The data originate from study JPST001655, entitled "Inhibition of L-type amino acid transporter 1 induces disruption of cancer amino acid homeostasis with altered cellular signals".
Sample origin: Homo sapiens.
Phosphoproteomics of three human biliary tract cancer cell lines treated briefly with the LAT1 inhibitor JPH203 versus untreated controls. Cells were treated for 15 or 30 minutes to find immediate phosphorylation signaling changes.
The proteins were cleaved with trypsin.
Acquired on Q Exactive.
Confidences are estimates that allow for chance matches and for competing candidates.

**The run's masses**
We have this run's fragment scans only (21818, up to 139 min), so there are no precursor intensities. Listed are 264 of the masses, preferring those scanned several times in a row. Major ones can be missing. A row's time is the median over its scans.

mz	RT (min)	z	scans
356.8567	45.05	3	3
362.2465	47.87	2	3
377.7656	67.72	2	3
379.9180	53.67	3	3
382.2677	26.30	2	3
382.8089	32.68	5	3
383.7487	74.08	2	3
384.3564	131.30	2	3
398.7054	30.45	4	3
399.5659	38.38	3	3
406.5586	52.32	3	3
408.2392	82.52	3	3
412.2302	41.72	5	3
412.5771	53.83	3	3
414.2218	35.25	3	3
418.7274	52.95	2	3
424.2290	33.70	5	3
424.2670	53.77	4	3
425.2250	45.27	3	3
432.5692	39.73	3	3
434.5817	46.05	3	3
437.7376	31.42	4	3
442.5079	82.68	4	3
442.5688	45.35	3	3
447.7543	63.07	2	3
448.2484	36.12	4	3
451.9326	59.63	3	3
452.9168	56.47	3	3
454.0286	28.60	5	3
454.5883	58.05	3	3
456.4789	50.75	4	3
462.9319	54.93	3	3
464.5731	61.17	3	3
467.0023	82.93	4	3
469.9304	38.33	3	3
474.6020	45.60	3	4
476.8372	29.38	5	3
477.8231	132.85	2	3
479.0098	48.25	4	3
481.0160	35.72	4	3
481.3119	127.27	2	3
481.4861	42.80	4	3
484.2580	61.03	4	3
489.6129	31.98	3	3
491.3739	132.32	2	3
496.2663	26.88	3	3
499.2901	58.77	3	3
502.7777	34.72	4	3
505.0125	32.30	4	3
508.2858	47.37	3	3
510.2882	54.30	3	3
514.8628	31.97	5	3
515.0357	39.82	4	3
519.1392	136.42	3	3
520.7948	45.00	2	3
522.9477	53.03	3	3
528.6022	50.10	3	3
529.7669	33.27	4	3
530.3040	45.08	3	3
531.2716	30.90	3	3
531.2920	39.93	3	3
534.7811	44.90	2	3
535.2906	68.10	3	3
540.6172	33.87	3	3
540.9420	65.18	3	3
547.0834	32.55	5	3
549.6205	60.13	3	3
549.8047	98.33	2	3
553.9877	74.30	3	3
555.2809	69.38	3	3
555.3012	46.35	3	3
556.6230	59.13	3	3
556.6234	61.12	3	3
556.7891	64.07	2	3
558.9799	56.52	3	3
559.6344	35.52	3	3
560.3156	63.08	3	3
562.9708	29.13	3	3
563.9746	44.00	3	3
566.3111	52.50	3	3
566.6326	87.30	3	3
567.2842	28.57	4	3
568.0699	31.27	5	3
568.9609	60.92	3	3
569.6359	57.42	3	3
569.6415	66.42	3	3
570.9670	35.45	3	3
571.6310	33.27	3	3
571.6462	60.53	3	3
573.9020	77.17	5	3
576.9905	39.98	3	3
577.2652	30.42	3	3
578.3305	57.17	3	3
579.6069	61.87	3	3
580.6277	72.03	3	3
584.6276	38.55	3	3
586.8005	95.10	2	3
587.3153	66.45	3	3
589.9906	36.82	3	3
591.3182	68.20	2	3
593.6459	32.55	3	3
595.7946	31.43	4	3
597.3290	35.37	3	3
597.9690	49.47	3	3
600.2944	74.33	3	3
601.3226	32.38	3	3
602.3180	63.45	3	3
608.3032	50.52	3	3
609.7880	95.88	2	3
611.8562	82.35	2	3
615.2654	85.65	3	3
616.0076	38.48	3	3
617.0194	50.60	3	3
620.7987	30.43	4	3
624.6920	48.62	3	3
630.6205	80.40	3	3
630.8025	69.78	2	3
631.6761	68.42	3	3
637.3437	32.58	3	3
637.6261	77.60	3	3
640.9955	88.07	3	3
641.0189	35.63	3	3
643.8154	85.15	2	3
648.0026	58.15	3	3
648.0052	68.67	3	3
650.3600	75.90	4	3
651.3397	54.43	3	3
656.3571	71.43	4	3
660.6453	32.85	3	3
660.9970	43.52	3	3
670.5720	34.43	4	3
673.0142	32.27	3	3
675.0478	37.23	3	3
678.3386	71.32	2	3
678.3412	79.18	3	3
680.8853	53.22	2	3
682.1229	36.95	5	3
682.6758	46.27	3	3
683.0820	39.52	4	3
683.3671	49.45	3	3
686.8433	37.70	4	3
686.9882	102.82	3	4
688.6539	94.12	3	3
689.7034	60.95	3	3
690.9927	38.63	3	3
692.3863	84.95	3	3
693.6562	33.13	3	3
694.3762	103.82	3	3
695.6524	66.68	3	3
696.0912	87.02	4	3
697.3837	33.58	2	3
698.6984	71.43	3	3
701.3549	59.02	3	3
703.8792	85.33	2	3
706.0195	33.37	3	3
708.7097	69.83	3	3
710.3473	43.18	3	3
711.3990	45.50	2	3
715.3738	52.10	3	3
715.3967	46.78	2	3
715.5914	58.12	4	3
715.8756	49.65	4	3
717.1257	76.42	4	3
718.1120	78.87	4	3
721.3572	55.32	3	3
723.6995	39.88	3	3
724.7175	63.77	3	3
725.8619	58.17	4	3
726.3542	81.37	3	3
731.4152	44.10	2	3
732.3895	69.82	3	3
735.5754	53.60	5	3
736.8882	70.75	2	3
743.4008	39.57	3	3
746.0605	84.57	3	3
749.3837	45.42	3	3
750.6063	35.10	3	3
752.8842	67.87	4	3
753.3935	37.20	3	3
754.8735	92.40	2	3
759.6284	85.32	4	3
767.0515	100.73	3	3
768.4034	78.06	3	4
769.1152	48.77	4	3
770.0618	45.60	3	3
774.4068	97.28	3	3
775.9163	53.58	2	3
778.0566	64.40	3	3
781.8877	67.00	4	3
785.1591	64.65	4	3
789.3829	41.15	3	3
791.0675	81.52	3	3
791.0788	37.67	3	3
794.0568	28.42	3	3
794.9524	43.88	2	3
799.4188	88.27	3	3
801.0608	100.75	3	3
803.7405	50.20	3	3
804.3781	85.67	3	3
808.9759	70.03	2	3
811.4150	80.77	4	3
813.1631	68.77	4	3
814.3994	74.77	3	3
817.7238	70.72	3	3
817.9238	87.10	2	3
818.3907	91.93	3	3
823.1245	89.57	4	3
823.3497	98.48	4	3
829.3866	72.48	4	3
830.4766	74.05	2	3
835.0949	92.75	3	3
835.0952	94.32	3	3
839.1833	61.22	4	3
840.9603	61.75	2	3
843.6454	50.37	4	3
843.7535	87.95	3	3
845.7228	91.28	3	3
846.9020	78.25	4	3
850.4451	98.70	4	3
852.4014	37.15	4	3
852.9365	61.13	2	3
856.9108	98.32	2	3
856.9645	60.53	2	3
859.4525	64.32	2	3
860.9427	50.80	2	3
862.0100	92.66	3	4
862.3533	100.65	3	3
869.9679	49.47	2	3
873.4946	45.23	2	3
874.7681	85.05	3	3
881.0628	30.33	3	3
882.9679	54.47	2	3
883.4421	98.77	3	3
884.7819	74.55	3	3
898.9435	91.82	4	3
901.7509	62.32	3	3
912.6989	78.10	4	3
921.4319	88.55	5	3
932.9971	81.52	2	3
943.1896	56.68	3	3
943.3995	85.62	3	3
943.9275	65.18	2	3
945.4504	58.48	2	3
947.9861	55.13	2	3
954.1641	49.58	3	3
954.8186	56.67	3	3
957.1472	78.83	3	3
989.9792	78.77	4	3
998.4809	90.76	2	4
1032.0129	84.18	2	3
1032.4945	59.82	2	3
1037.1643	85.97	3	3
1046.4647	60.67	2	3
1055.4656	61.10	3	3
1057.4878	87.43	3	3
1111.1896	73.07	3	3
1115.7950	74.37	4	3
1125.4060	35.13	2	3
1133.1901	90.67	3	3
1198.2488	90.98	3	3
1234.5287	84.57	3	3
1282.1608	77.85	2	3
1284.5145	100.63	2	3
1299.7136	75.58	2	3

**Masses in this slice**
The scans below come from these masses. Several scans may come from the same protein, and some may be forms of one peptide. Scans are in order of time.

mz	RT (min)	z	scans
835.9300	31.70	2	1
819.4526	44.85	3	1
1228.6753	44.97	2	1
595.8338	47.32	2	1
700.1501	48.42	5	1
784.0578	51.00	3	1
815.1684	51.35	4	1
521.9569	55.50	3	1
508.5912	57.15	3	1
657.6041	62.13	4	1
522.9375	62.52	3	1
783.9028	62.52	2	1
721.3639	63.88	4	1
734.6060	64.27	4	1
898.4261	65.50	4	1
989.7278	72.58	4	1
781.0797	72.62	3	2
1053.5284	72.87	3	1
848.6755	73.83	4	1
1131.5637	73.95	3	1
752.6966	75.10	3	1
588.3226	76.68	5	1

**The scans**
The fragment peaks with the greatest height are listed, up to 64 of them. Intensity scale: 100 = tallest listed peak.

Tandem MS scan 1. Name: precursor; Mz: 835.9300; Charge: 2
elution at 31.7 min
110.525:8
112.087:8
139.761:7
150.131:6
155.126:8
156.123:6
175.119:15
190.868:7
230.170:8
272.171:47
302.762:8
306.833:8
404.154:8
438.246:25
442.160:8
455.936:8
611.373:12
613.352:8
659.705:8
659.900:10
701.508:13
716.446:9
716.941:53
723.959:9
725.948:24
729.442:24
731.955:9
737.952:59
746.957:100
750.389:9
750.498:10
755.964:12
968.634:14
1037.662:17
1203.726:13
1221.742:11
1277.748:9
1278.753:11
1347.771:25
Peak annotations:
mz,ion
112.09,R-NH3 immonium
175.12,y1
230.17,intact tag
272.17,y2
438.25,y4-H3PO4
968.63,b4
1037.66,b5-H3PO4
Proposed peptide: (tmt)-K(tmt)RPQS(ph)PS(ph)PR
Confidence: very strong

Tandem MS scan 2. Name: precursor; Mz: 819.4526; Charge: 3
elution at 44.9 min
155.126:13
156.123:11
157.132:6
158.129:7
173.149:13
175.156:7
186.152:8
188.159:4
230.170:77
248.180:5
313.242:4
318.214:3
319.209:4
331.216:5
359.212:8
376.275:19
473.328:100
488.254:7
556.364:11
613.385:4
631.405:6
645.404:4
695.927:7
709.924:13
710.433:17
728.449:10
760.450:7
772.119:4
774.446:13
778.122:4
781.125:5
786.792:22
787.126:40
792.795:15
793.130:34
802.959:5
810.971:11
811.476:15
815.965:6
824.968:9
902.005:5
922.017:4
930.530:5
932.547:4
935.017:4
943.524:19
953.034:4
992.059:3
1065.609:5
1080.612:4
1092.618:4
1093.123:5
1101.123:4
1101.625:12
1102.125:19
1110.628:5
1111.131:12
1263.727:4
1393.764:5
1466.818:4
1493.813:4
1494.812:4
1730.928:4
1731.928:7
Peak annotations:
mz,ion
230.17,intact tag
331.22,a1
359.21,b1
376.28,y1
473.33,y2
488.25,b2
556.36,y3-H3PO4
613.39,y4-H3PO4
645.40,b5^2+
709.92,b6^2+
710.43,y5-H3PO4
774.45,b7^2+
786.79,precursor-H3PO4^3+
787.13,precursor-H3PO4^3+ isotope
815.97,b8-H2O^2+
824.97,b8^2+
902.01,b10^2+
932.55,b4
943.52,b11-H3PO4^2+
992.06,b12-H3PO4^2+
Proposed peptide: (tmt)-EESK(tmt)K(tmt)EETPGT(ph)PK(tmt)
Confidence: strong
Runners-up: (tmt)-EESK(tmt)K(tmt)EET(ph)PGTPK(tmt) [very weak]
Too few site-determining ions to place the modification firmly.

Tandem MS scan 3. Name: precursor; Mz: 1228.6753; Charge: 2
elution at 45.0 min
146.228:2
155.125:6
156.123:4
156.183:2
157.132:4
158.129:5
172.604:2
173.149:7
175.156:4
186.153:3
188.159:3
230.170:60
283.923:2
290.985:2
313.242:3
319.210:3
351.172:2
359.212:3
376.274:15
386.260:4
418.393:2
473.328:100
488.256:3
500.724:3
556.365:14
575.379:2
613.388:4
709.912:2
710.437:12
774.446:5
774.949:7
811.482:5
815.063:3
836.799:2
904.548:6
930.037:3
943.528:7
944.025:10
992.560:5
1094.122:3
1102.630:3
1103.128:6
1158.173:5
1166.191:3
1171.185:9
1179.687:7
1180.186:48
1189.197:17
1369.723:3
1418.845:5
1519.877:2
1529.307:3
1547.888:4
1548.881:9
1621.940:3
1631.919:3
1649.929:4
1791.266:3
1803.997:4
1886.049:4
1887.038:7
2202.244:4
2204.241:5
The same neutral mass as scan 2, in a different charge state and at about the same time. The peaks in common include that scan's b1, b2, b7^2+, y1 and y2.
Peak annotations:
mz,ion
230.17,intact tag
359.21,b1
376.27,y1
473.33,y2
488.26,b2
556.37,y3-H3PO4
613.39,y4-H3PO4
710.44,y5-H3PO4
774.45,b7^2+
774.95,b7^2+ isotope
811.48,y6-H3PO4
943.53,b11-H3PO4^2+
944.03,b11-H3PO4^2+ isotope
1179.69,precursor-H3PO4^2+
1418.85,b6
1547.89,b7
1631.92,b8-NH3
1886.05,b11-H3PO4
1887.04,b11-H3PO4 isotope
Proposed peptide: (tmt)-EESK(tmt)K(tmt)EETPGT(ph)PK(tmt)
Confidence: very strong

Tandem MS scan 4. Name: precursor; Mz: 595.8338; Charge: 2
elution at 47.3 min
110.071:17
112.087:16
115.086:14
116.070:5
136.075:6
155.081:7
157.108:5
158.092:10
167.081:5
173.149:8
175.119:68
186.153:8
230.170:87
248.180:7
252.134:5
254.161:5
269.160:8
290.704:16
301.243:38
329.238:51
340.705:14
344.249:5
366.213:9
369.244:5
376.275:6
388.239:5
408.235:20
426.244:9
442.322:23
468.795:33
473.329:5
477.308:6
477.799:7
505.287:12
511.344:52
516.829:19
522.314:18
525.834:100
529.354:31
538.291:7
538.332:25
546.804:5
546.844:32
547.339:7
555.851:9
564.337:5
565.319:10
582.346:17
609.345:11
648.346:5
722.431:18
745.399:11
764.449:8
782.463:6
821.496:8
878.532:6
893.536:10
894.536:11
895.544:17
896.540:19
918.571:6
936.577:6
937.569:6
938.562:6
Peak annotations:
mz,ion
112.09,R-NH3 immonium
157.11,y1-H2O
158.09,y1-NH3
175.12,y1
230.17,intact tag
252.13,PPG internal
301.24,a1
329.24,b1
388.24,y3
408.24,PPGR internal
442.32,b2
511.34,b3-H3PO4
546.84,precursor-H3PO4^2+
565.32,y5-NH3
582.35,y5
764.45,y7-H3PO4
918.57,b7-H3PO4
Proposed peptide: (tmt)-VLS(ph)PPGRR
Confidence: very strong

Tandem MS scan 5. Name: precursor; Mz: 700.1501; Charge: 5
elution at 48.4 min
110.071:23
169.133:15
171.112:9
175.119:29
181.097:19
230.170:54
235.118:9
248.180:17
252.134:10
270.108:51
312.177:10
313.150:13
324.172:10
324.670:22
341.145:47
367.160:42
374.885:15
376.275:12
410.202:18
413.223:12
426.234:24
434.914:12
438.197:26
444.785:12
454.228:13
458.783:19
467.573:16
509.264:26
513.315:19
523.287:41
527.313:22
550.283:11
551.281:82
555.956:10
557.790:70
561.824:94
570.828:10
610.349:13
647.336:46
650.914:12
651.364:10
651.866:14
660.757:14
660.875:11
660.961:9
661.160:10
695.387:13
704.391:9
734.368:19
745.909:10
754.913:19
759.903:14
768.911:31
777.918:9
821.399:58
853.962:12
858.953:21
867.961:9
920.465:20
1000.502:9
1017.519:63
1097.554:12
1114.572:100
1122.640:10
Peak annotations:
mz,ion
110.07,H immonium
175.12,y1
230.17,intact tag
235.12,PH internal
252.13,PPG internal
270.11,PGD internal
312.18,y2
324.17,y5^2+
341.15,PGDA internal
367.16,PPGD internal
413.22,y3
438.20,PPGDA internal
454.23,PGDAL internal
458.78,b4^2+
509.26,y9^2+
527.31,b5^2+
550.28,y4
551.28,PPGDAL internal
557.79,y10^2+
561.82,b6-H3PO4^2+
610.35,b7-H3PO4^2+
647.34,y5
660.88,b8-H3PO4^2+
704.39,b9-H3PO4^2+
734.37,y6
768.91,b10-H3PO4^2+
821.40,y7
867.96,b12-H3PO4^2+
920.47,y8
1000.50,y9-NH3
1017.52,y9
1097.55,y10-NH3
1114.57,y10
1122.64,b6-H3PO4
Proposed peptide: (tmt)-NSQK(tmt)HS(ph)PTSEPTPPGDALPPVSSPHTHR
Confidence: strong

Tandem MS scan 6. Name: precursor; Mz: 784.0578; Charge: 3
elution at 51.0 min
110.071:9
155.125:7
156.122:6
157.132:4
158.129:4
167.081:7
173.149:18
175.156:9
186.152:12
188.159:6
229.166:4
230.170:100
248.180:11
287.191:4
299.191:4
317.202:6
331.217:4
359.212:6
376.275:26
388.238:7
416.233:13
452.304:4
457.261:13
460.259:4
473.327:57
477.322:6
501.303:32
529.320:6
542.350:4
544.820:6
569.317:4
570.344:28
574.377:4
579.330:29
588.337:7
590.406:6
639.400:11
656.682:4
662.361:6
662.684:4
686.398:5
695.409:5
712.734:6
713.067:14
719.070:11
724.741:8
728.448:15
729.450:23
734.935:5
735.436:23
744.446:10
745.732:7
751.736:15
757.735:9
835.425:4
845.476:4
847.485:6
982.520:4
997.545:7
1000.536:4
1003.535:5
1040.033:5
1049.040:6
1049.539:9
Peak annotations:
mz,ion
230.17,intact tag
287.19,b1
376.28,y1
388.24,a2
416.23,b2
473.33,y2
501.30,b5^2+
529.32,b3
542.35,y3-H3PO4
544.82,b6^2+
579.33,b7-H3PO4^2+
639.40,y4-H3PO4
997.55,y8-H3PO4
Proposed peptide: (tmt)-GEIK(tmt)DSS(ph)PSSSPS(ph)PK(tmt)
Confidence: moderate
Runners-up: (tmt)-GEIK(tmt)DSS(ph)PSS(ph)SPSPK(tmt) [very weak]; (tmt)-GEIK(tmt)DSS(ph)PS(ph)SSPSPK(tmt) [very weak]
Too few site-determining ions to place the modification firmly.

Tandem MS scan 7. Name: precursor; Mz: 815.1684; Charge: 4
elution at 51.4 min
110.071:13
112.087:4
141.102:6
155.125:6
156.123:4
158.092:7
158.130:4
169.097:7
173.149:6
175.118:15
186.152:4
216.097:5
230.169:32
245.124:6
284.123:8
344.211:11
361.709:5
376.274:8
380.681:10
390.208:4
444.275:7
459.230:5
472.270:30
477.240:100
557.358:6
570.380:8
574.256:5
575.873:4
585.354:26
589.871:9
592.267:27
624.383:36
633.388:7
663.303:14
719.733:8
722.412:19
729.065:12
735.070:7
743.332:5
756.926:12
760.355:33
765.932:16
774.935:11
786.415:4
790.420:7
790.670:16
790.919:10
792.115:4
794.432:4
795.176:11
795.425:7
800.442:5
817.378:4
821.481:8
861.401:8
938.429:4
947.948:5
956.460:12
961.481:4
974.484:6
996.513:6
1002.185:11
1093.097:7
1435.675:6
Peak annotations:
mz,ion
110.07,H immonium
112.09,R-NH3 immonium
141.10,PA-CO internal
158.09,y1-NH3
169.10,PA internal
175.12,y1
216.10,SQ internal
230.17,intact tag
245.12,y2-NH3
284.12,PAN(deam) internal
344.21,b1
361.71,b4^2+
380.68,y7^2+
390.21,y3
444.28,a2
459.23,y4-H2O
472.27,b2
477.24,y4
557.36,a3
574.26,y5-H2O
585.35,b3
589.87,b6^2+
592.27,y5
624.38,b7-H2O^2+
633.39,b7^2+
663.30,y6
722.41,b4
735.07,b16^3+
743.33,y7-NH3
760.36,y7
790.42,precursor-H3PO4^4+
790.67,precursor-H3PO4^4+ isotope
790.92,precursor-H3PO4^4+ 2nd isotope
821.48,b5
1093.10,b16-H2O^2+
Proposed peptide: (tmt)-NQIHVK(tmt)SPPREGSQGELT(ph)PAN(deam)SQSR with an M+1 precursor
Confidence: strong

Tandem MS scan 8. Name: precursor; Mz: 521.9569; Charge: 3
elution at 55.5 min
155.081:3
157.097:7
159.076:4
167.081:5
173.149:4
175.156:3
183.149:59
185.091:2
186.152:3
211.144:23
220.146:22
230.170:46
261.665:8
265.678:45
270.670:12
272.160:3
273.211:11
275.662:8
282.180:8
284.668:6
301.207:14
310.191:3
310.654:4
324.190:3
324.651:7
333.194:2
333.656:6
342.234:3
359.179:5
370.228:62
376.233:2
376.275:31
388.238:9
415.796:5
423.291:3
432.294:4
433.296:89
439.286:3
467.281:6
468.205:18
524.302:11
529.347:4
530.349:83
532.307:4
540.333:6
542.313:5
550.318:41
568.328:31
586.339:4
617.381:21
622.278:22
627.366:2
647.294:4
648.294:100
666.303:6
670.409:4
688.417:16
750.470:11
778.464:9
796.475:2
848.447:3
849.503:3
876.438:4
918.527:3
Peak annotations:
mz,ion
230.17,intact tag
265.68,y3^2+
376.28,y1
433.30,y2
530.35,y3
670.41,y5-H3PO4
778.46,b7-H2O
796.48,b7
Proposed peptide: (ac)-LSEVLLVS(ph)APGK(tmt)
Confidence: weak
Runners-up: (ac)-LS(ph)EVLLVSAPGK(tmt) [very weak]
Too few site-determining ions to place the modification firmly.

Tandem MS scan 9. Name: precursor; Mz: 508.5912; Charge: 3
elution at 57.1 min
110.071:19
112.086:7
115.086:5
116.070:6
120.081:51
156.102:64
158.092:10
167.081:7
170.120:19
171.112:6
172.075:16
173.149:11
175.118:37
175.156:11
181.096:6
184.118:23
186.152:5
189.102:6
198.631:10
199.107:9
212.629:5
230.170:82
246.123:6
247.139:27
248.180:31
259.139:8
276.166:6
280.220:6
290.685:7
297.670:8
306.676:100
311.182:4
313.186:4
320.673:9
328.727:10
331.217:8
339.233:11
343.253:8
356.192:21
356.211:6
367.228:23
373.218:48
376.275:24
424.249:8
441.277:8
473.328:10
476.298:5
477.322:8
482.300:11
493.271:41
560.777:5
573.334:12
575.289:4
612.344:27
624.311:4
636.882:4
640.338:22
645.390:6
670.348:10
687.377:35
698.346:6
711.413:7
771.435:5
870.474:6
Peak annotations: none
Proposed peptide: not identified

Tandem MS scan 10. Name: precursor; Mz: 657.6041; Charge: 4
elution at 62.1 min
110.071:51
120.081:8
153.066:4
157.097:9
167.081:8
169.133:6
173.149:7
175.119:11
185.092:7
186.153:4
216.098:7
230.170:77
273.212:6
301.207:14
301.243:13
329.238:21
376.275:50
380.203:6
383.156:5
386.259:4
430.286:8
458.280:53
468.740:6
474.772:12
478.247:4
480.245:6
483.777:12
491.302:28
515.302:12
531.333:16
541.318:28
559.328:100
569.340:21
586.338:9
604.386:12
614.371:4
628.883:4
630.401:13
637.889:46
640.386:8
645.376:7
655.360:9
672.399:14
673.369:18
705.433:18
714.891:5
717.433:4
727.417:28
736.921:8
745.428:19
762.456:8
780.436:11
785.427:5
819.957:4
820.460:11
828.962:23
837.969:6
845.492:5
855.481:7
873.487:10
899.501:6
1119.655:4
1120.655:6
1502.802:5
Peak annotations:
mz,ion
157.10,PS-CO internal
167.08,PS-H2O internal
185.09,PS internal
216.10,SQ internal
230.17,intact tag
301.24,a1
329.24,b1
376.28,y1
430.29,a2
458.28,b2
491.30,y2
531.33,a3
541.32,b3-H2O
559.33,b3
604.39,y3
628.88,y7-H2O^2+
637.89,y7^2+
640.39,b4-H2O
672.40,y8-H3PO4^2+
705.43,y4
717.43,a5
727.42,b5-H2O
736.92,y9-H3PO4^2+
745.43,b5
780.44,y10-H3PO4^2+
820.46,y5
828.96,y11-H3PO4^2+
845.49,a6
855.48,b6-H2O
873.49,b6
899.50,PK(tmt)DTID internal
Proposed peptide: (tmt)-VETVSQPSES(ph)PK(tmt)DTIDK(tmt)
Confidence: strong

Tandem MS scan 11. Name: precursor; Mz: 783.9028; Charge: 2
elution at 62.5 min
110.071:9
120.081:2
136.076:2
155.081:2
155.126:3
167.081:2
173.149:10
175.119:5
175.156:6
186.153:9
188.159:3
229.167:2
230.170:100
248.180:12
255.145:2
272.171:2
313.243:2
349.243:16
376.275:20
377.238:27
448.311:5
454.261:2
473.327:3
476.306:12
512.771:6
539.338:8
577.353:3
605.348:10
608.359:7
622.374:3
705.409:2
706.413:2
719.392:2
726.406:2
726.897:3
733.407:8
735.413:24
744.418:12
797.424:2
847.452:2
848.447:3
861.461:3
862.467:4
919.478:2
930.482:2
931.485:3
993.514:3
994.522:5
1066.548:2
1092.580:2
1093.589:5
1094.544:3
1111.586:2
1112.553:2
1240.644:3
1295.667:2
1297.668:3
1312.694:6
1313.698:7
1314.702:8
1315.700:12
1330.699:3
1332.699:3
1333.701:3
Peak annotations:
mz,ion
120.08,F immonium
136.08,Y immonium
230.17,intact tag
349.24,a1
376.28,y1
377.24,b1
448.31,a2
476.31,b2
539.34,y2
577.35,a3
605.35,b3
608.36,y3-H3PO4
705.41,a4
733.41,b4
861.46,b5
930.48,b6-H3PO4
993.51,y6-H3PO4
1092.58,y7-H3PO4
Proposed peptide: (tmt)-FVEQQS(ph)YK(tmt)
Confidence: very strong

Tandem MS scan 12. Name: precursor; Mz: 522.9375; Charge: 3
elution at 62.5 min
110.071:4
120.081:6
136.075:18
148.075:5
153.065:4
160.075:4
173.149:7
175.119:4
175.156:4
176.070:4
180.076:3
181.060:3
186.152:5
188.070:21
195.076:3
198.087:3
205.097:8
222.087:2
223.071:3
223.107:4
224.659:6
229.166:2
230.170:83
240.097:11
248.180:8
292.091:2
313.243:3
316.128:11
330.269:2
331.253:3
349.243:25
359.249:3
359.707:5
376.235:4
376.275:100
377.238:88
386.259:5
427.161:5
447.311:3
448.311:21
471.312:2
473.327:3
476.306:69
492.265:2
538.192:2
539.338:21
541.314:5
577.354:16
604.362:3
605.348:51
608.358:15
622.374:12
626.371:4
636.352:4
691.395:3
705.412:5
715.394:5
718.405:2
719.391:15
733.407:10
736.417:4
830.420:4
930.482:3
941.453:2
The same neutral mass as scan 11, in a different charge state and at about the same time. The peaks in common include that scan's b1, b2, b3, b4, y1 and y2.
Peak annotations:
mz,ion
120.08,F immonium
136.08,Y immonium
230.17,intact tag
349.24,a1
359.25,y1-NH3
376.28,y1
377.24,b1
448.31,a2
476.31,b2
539.34,y2
577.35,a3
605.35,b3
608.36,y3-H3PO4
705.41,a4
715.39,b4-H2O
733.41,b4
736.42,y4-H3PO4
930.48,b6-H3PO4
Proposed peptide: (tmt)-FVEQQS(ph)YK(tmt)
Confidence: very strong

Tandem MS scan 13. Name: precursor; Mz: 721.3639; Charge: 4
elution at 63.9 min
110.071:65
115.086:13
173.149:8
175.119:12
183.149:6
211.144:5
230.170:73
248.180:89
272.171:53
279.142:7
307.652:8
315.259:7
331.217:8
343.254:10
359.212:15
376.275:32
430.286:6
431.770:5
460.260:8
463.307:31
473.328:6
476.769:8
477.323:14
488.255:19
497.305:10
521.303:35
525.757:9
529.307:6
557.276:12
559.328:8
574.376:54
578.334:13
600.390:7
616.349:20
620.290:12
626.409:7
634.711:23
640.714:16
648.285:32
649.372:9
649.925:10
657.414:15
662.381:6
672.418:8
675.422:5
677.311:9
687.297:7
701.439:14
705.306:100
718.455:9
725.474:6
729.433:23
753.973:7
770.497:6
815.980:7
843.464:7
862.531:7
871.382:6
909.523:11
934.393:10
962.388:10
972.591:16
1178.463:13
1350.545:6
Peak annotations:
mz,ion
175.12,y1
230.17,intact tag
272.17,y2
600.39,b7^2+
616.35,b4
701.44,a5
729.43,b5
Proposed peptide: (tmt)-GSLELK(tmt)LFC(cam)PS(ph)GMMS(ph)LIGAPR
Confidence: very weak
Runners-up: (tmt)-SVQANLDQS(ph)QRGSSPQNTTTPK(tmt) [very weak]
Another sequence also explains some of the peaks.

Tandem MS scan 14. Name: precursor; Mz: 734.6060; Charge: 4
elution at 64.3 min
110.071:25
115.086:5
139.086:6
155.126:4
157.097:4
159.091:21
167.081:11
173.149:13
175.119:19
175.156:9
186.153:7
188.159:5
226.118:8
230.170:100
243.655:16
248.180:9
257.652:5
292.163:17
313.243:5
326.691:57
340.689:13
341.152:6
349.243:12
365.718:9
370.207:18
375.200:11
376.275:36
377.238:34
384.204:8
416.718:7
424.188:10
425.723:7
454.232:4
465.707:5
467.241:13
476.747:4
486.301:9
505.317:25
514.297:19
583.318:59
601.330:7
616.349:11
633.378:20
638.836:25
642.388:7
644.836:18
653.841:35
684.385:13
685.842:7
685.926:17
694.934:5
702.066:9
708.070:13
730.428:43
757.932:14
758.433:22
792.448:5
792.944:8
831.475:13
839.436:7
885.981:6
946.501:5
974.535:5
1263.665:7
Peak annotations:
mz,ion
110.07,H immonium
159.09,W immonium
226.12,PQ internal
230.17,intact tag
257.65,b2^2+
292.16,b3-H3PO4^2+
340.69,b4-H3PO4^2+
341.15,b3^2+
349.24,a1
365.72,y4^2+
376.28,y1
377.24,b1
384.20,b5-H3PO4^2+
424.19,b5-H2O^2+
486.30,a2
505.32,y2
514.30,b2
583.32,b3-H3PO4
616.35,y3-NH3
633.38,y3
684.39,PNK(tmt)D internal
730.43,y4
757.93,y9^2+
758.43,y9^2+ isotope
792.45,y10-H3PO4^2+
792.94,y10-H3PO4^2+ isotope
831.48,y5
946.50,y6
Proposed peptide: (tmt)-FHS(ph)PSTTWS(ph)PNK(tmt)DTPQEK(tmt) with an M+1 precursor
Confidence: moderate
Runners-up: (tmt)-FHS(ph)PS(ph)TTWSPNK(tmt)DTPQEK(tmt) with an M+1 precursor [very weak]
Too few site-determining ions to place the modification firmly.

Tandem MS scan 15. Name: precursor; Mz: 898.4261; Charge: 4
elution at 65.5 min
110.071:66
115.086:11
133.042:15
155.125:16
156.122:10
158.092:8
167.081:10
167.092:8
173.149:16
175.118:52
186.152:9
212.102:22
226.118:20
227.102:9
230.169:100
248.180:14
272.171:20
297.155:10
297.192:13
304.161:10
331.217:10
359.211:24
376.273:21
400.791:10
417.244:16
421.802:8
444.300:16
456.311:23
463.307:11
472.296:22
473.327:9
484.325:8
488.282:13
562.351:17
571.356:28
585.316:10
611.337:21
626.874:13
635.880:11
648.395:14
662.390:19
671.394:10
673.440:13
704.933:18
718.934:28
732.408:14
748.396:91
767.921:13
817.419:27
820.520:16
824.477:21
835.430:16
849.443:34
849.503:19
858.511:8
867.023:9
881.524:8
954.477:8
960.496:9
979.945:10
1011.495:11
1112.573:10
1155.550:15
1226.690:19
Peak annotations:
mz,ion
110.07,H immonium
133.04,C(cam) immonium
158.09,y1-NH3
175.12,y1
212.10,PGG internal
230.17,intact tag
304.16,y2
417.24,y3
421.80,b3^2+
456.31,b4-H3PO4^2+
488.28,y4
562.35,b6-H3PO4^2+
611.34,b6^2+
626.87,b7-H3PO4^2+
662.39,b8-H3PO4^2+
718.93,b9-H3PO4^2+
748.40,y6
767.92,b9^2+
817.42,y7-H3PO4
824.48,b12-H3PO4^2+
954.48,y8-H3PO4
1011.50,y9-H3PO4
1155.55,y11-H3PO4
Proposed peptide: (tmt)-VK(tmt)RS(ph)PDEALPGGLSGC(cam)SSGSGHS(ph)PYALER with an M+1 precursor
Confidence: strong

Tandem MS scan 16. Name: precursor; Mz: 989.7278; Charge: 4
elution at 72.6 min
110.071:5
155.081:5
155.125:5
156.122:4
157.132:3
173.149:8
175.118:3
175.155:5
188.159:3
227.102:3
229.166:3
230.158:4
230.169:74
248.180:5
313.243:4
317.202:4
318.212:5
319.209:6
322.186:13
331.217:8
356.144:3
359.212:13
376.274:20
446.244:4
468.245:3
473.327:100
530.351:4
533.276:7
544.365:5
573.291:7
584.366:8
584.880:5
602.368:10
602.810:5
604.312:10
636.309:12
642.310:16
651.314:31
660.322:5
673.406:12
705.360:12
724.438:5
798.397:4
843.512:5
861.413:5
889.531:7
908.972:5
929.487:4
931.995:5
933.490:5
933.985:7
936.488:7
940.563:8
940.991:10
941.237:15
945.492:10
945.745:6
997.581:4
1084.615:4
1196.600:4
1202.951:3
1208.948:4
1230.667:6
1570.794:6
Peak annotations:
mz,ion
155.08,GP internal
227.10,PE internal
230.17,intact tag
331.22,a1
356.14,PEE internal
359.21,b1
376.27,y1
446.24,b2
468.25,PGLAE internal
473.33,y2
533.28,b3
573.29,b9-H3PO4^2+
602.37,y3
604.31,b4
660.32,b11-H3PO4^2+
673.41,y4
705.36,b5
843.51,y6
861.41,b7-H3PO4
940.56,y7
997.58,y8
1084.62,y9
1570.79,y13
Proposed peptide: (tmt)-ESSATS(ph)SQRSSPYGT(ph)LK(tmt)PEEMSGPGLAEPK(tmt)
Confidence: very weak
Runners-up: (tmt)-ESSATSS(ph)QRSSPYGT(ph)LK(tmt)PEEMSGPGLAEPK(tmt) [very weak]; (tmt)-ESSATS(ph)SQRSSPY(ph)GTLK(tmt)PEEMSGPGLAEPK(tmt) [very weak]; (tmt)-ESSATSS(ph)QRSSPY(ph)GTLK(tmt)PEEMSGPGLAEPK(tmt) [very weak]
Too few site-determining ions to place the modification firmly.

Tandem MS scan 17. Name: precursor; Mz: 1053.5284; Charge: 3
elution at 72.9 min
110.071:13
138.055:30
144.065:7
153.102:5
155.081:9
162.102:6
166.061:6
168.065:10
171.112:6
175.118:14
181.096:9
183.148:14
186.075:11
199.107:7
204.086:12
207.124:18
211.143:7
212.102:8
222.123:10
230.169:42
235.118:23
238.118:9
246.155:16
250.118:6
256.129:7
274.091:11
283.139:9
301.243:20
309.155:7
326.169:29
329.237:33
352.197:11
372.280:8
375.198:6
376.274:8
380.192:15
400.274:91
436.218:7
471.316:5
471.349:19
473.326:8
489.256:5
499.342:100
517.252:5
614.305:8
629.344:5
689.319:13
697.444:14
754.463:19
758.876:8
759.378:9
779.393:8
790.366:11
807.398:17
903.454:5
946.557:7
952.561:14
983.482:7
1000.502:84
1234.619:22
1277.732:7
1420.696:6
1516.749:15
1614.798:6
Peak annotations:
mz,ion
110.07,H immonium
155.08,GP internal
171.11,AV internal
175.12,y1
181.10,PT-H2O internal
183.15,PL-CO internal
199.11,PT internal
207.12,PH-CO internal
211.14,PL internal
212.10,PGG internal
230.17,intact tag
235.12,PH internal
238.12,PTG-H2O internal
246.16,y2
256.13,PTG internal
283.14,PGGA internal
301.24,a1
309.16,PPGG internal
326.17,PLD internal
329.24,b1
372.28,a2
375.20,y3
380.19,PPGGA internal
400.27,b2
471.35,a3
499.34,b3
517.25,PGGAPH internal
689.32,y6
697.44,b5
754.46,b6
758.88,y15^2+
759.38,y15^2+ isotope
790.37,y7
807.40,y16^2+
903.45,y8
952.56,b8
983.48,y9-NH3
1000.50,y9
1234.62,y11
1277.73,b11
1516.75,y15
Proposed peptide: (tmt)-VAVPTGPTPLDST(ph)PPGGAPHPLTGQEEAR
Confidence: moderate
Runners-up: (tmt)-VAVPTGPTPLDS(ph)TPPGGAPHPLTGQEEAR [very weak]
Too few site-determining ions to place the modification firmly.

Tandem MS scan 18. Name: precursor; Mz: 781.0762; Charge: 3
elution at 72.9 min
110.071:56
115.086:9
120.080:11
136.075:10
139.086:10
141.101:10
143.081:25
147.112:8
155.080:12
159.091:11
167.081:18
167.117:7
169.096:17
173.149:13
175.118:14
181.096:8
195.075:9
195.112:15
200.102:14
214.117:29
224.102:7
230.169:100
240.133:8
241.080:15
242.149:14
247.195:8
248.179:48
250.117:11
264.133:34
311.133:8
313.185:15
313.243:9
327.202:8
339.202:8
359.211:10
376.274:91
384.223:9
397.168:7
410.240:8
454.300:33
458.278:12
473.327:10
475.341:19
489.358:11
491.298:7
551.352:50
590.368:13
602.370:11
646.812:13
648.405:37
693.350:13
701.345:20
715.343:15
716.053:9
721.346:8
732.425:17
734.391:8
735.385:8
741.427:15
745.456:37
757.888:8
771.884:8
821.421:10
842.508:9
Peak annotations: none
Proposed peptide: no confident match

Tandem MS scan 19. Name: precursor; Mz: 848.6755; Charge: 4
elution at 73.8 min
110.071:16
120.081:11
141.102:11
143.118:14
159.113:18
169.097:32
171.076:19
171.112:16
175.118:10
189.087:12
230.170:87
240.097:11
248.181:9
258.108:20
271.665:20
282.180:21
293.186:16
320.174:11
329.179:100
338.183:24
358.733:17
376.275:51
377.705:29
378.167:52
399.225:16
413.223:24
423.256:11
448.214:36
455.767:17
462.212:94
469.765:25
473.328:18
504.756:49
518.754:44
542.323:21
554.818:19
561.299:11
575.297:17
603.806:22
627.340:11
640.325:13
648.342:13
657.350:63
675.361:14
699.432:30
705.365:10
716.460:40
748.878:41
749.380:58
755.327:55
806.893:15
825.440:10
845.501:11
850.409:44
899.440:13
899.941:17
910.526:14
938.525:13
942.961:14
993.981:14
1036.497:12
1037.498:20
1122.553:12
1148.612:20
Peak annotations:
mz,ion
120.08,F immonium
141.10,PA-CO internal
143.12,IG-CO internal
169.10,PA internal
171.08,ST-H2O internal
171.11,IG internal
189.09,ST internal
230.17,intact tag
271.67,b3-H3PO4^2+
282.18,PAL internal
329.18,b4-H3PO4^2+
358.73,y4^2+
376.28,y1
377.71,b5-H3PO4^2+
378.17,b4^2+
413.22,b6-H3PO4^2+
423.26,y5^2+
462.21,b6^2+
469.77,b7-H3PO4^2+
518.75,b7^2+
542.32,b3-H3PO4
554.82,b9-H3PO4^2+
575.30,b8^2+
603.81,b9^2+
648.34,y9^2+
657.35,b4-H3PO4
699.43,y4-NH3
705.37,y10^2+
716.46,y4
748.88,y11^2+
749.38,y11^2+ isotope
755.33,b4
825.44,b6-H3PO4
845.50,y5
899.44,y14^2+
899.94,y14^2+ isotope
938.53,b7-H3PO4
942.96,y15^2+
1036.50,b7
1148.61,y8
Proposed peptide: (tmt)-RS(ph)SDPALIGLSTSVSDSNFSSEEPSRK(tmt)
Confidence: weak
Runners-up: (tmt)-RSS(ph)DPALIGLSTSVSDSNFSSEEPSRK(tmt) [very weak]
Too few site-determining ions to place the modification firmly.

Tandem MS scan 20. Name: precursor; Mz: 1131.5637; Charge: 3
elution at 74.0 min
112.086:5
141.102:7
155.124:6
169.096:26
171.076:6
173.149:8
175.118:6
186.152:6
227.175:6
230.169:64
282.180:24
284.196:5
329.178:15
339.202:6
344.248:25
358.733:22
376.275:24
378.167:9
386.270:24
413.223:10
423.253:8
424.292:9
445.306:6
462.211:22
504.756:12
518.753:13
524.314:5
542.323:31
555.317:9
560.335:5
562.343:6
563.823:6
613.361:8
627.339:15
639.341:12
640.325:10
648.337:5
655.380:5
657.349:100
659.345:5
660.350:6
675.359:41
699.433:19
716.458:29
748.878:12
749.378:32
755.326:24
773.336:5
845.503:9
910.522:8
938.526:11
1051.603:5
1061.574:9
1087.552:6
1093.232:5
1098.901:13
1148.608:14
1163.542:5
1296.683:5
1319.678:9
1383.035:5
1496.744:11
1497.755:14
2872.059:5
Peak annotations:
mz,ion
112.09,R-NH3 immonium
141.10,PA-CO internal
169.10,PA internal
227.18,LI internal
230.17,intact tag
282.18,PAL internal
284.20,LIG internal
329.18,b4-H3PO4^2+
358.73,y4^2+
376.28,y1
378.17,b4^2+
386.27,b1
413.22,b6-H3PO4^2+
423.25,y5^2+
445.31,a2
462.21,b6^2+
518.75,b7^2+
542.32,b3-H3PO4
639.34,y9-H2O^2+
648.34,y9^2+
657.35,b4-H3PO4
660.35,b10^2+
699.43,y4-NH3
716.46,y4
748.88,y11^2+
749.38,y11^2+ isotope
755.33,b4
845.50,y5
938.53,b7-H3PO4
1051.60,b8-H3PO4
1061.57,y7
1148.61,y8
1319.68,b10
1496.74,y11
1497.76,y11 isotope
Proposed peptide: (tmt)-RSS(ph)DPALIGLSTSVSDSNFSSEEPSRK(tmt) with an M+1 precursor
Confidence: weak
Runners-up: (tmt)-RS(ph)SDPALIGLSTSVSDSNFSSEEPSRK(tmt) with an M+1 precursor [weak]
Too few site-determining ions to place the modification firmly.

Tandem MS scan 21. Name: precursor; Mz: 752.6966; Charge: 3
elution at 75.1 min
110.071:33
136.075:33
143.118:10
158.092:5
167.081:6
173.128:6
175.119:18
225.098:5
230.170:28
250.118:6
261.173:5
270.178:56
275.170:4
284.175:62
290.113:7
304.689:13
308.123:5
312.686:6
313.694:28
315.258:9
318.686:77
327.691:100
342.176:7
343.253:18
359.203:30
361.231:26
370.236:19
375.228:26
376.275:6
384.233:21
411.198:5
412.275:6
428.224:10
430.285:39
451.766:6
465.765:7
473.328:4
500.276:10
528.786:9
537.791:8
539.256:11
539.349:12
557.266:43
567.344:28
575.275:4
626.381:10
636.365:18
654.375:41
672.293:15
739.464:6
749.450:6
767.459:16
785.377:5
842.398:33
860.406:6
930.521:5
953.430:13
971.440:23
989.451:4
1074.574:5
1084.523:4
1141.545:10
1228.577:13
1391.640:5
Peak annotations:
mz,ion
110.07,H immonium
136.08,Y immonium
158.09,y1-NH3
175.12,y1
225.10,SH internal
230.17,intact tag
275.17,b3-H2O^2+
284.18,b3^2+
290.11,YSG-H2O internal
308.12,YSG internal
315.26,a1
318.69,b4-H2O^2+
327.69,b4^2+
342.18,y3-NH3
343.25,b1
359.20,y3
375.23,b5-H2O^2+
384.23,b5^2+
412.28,b2-H2O
428.22,y4-H3PO4
430.29,b2
465.77,b6^2+
500.28,b7-H2O^2+
528.79,b8-H2O^2+
537.79,b8^2+
539.35,a3
557.27,y5-H3PO4
567.34,b3
626.38,a4
636.37,b4-H2O
654.38,b4
672.29,y6-H3PO4
739.46,a5
749.45,b5-H2O
767.46,b5
785.38,y7-H3PO4
842.40,y8-H3PO4
930.52,b6
971.44,y9-H3PO4
1074.57,b8
1084.52,y10-H3PO4
1141.55,y11-H3PO4
1228.58,y12-H3PO4
1391.64,y13-H3PO4
Proposed peptide: (tmt)-ISHSLYSGIEGLDES(ph)PSR
Confidence: very strong

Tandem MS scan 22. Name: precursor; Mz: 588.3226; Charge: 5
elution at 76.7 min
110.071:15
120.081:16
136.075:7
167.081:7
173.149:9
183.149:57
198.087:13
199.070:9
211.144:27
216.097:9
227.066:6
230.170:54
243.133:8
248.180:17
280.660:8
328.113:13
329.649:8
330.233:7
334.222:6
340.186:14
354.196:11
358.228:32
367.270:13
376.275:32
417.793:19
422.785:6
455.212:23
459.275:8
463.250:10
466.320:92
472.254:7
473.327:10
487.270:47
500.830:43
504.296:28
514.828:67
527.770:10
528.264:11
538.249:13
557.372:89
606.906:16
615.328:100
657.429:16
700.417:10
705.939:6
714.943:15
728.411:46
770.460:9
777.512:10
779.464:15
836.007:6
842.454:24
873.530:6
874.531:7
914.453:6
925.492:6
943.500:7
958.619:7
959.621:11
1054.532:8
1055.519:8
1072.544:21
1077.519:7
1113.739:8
Peak annotations:
mz,ion
183.15,PL-CO internal
198.09,NT-H2O internal
211.14,PL internal
216.10,NT internal
230.17,intact tag
243.13,LE internal
330.23,a1
340.19,EPL internal
358.23,b1
367.27,y2^2+
376.28,y1
417.79,y3^2+
455.21,PLED internal
459.28,a2
466.32,y4^2+
487.27,b2
500.83,y5-H3PO4^2+
557.37,y6-H3PO4^2+
606.91,y7-H3PO4^2+
615.33,b3
657.43,y8-H3PO4^2+
700.42,a4
714.94,y9-H3PO4^2+
728.41,b4
779.46,y10-H3PO4^2+
836.01,y11-H3PO4^2+
842.45,b5
925.49,b6-H2O
943.50,b6
1054.53,b7-H2O
1055.52,b7-NH3
1072.54,b7
1113.74,y6-H3PO4
Proposed peptide: (tmt)-QEQINTEPLEDTVLS(ph)PTK(tmt)K(tmt)
Confidence: very strong

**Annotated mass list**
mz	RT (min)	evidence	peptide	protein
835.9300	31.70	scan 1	(tmt)-K(tmt)RPQS(ph)PS(ph)PR	SCAF11
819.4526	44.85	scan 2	(tmt)-EESK(tmt)K(tmt)EETPGT(ph)PK(tmt) (site uncertain)	SEC62
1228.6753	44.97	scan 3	(tmt)-EESK(tmt)K(tmt)EETPGT(ph)PK(tmt)	SEC62
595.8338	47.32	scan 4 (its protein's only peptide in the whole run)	(tmt)-VLS(ph)PPGRR	TXNRD3 (rests on one peptide)
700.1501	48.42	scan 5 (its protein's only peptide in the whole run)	(tmt)-NSQK(tmt)HS(ph)PTSEPTPPGDALPPVSSPHTHR	EPS8L2 (rests on one peptide)
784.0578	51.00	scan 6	(tmt)-GEIK(tmt)DSS(ph)PSSSPS(ph)PK(tmt) (site uncertain)	RAB11FIP1
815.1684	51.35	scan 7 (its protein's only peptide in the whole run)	(tmt)-NQIHVK(tmt)SPPREGSQGELT(ph)PAN(deam)SQSR with an M+1 precursor	GPS1 (rests on one peptide)
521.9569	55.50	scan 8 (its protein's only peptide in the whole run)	(ac)-LSEVLLVS(ph)APGK(tmt) (site uncertain)	MVK (rests on one peptide)
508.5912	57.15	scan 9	not assigned	-
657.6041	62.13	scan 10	(tmt)-VETVSQPSES(ph)PK(tmt)DTIDK(tmt)	SCAF11
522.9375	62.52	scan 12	(tmt)-FVEQQS(ph)YK(tmt)	SCAF11
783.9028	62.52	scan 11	(tmt)-FVEQQS(ph)YK(tmt)	SCAF11
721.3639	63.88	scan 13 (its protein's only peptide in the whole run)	(tmt)-GSLELK(tmt)LFC(cam)PS(ph)GMMS(ph)LIGAPR (only a guess)	PCSK7, if the peptide is right (rests on one peptide)
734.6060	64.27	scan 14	(tmt)-FHS(ph)PSTTWS(ph)PNK(tmt)DTPQEK(tmt) with an M+1 precursor (site uncertain)	SCAF11
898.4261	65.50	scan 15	(tmt)-VK(tmt)RS(ph)PDEALPGGLSGC(cam)SSGSGHS(ph)PYALER with an M+1 precursor	PRRC2B
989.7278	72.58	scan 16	(tmt)-ESSATS(ph)SQRSSPYGT(ph)LK(tmt)PEEMSGPGLAEPK(tmt) (only a guess)	PRRC2B, if the peptide is right
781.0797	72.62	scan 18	not assigned	-
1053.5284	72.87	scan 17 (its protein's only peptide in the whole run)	(tmt)-VAVPTGPTPLDST(ph)PPGGAPHPLTGQEEAR (site uncertain)	USP19 (rests on one peptide)
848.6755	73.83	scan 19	(tmt)-RS(ph)SDPALIGLSTSVSDSNFSSEEPSRK(tmt) (site uncertain)	PARD3
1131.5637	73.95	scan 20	(tmt)-RSS(ph)DPALIGLSTSVSDSNFSSEEPSRK(tmt) with an M+1 precursor (site uncertain)	PARD3
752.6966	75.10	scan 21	(tmt)-ISHSLYSGIEGLDES(ph)PSR	PARD3
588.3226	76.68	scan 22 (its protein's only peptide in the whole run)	(tmt)-QEQINTEPLEDTVLS(ph)PTK(tmt)K(tmt)	POLR1G (rests on one peptide)

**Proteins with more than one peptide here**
- Scans 1, 10, 11, 12 and 14: 4 peptides of Protein SCAF11 (SCAF11, Q99590). These scans cover residues 767-783, 794-820 and 1117-1124 of its 1463 residues.
- Scans 19, 20 and 21: 2 peptides of Partitioning defective 3 homolog (PARD3, Q8TEW0). These scans cover residues 142-168 and 714-731 of its 1356 residues.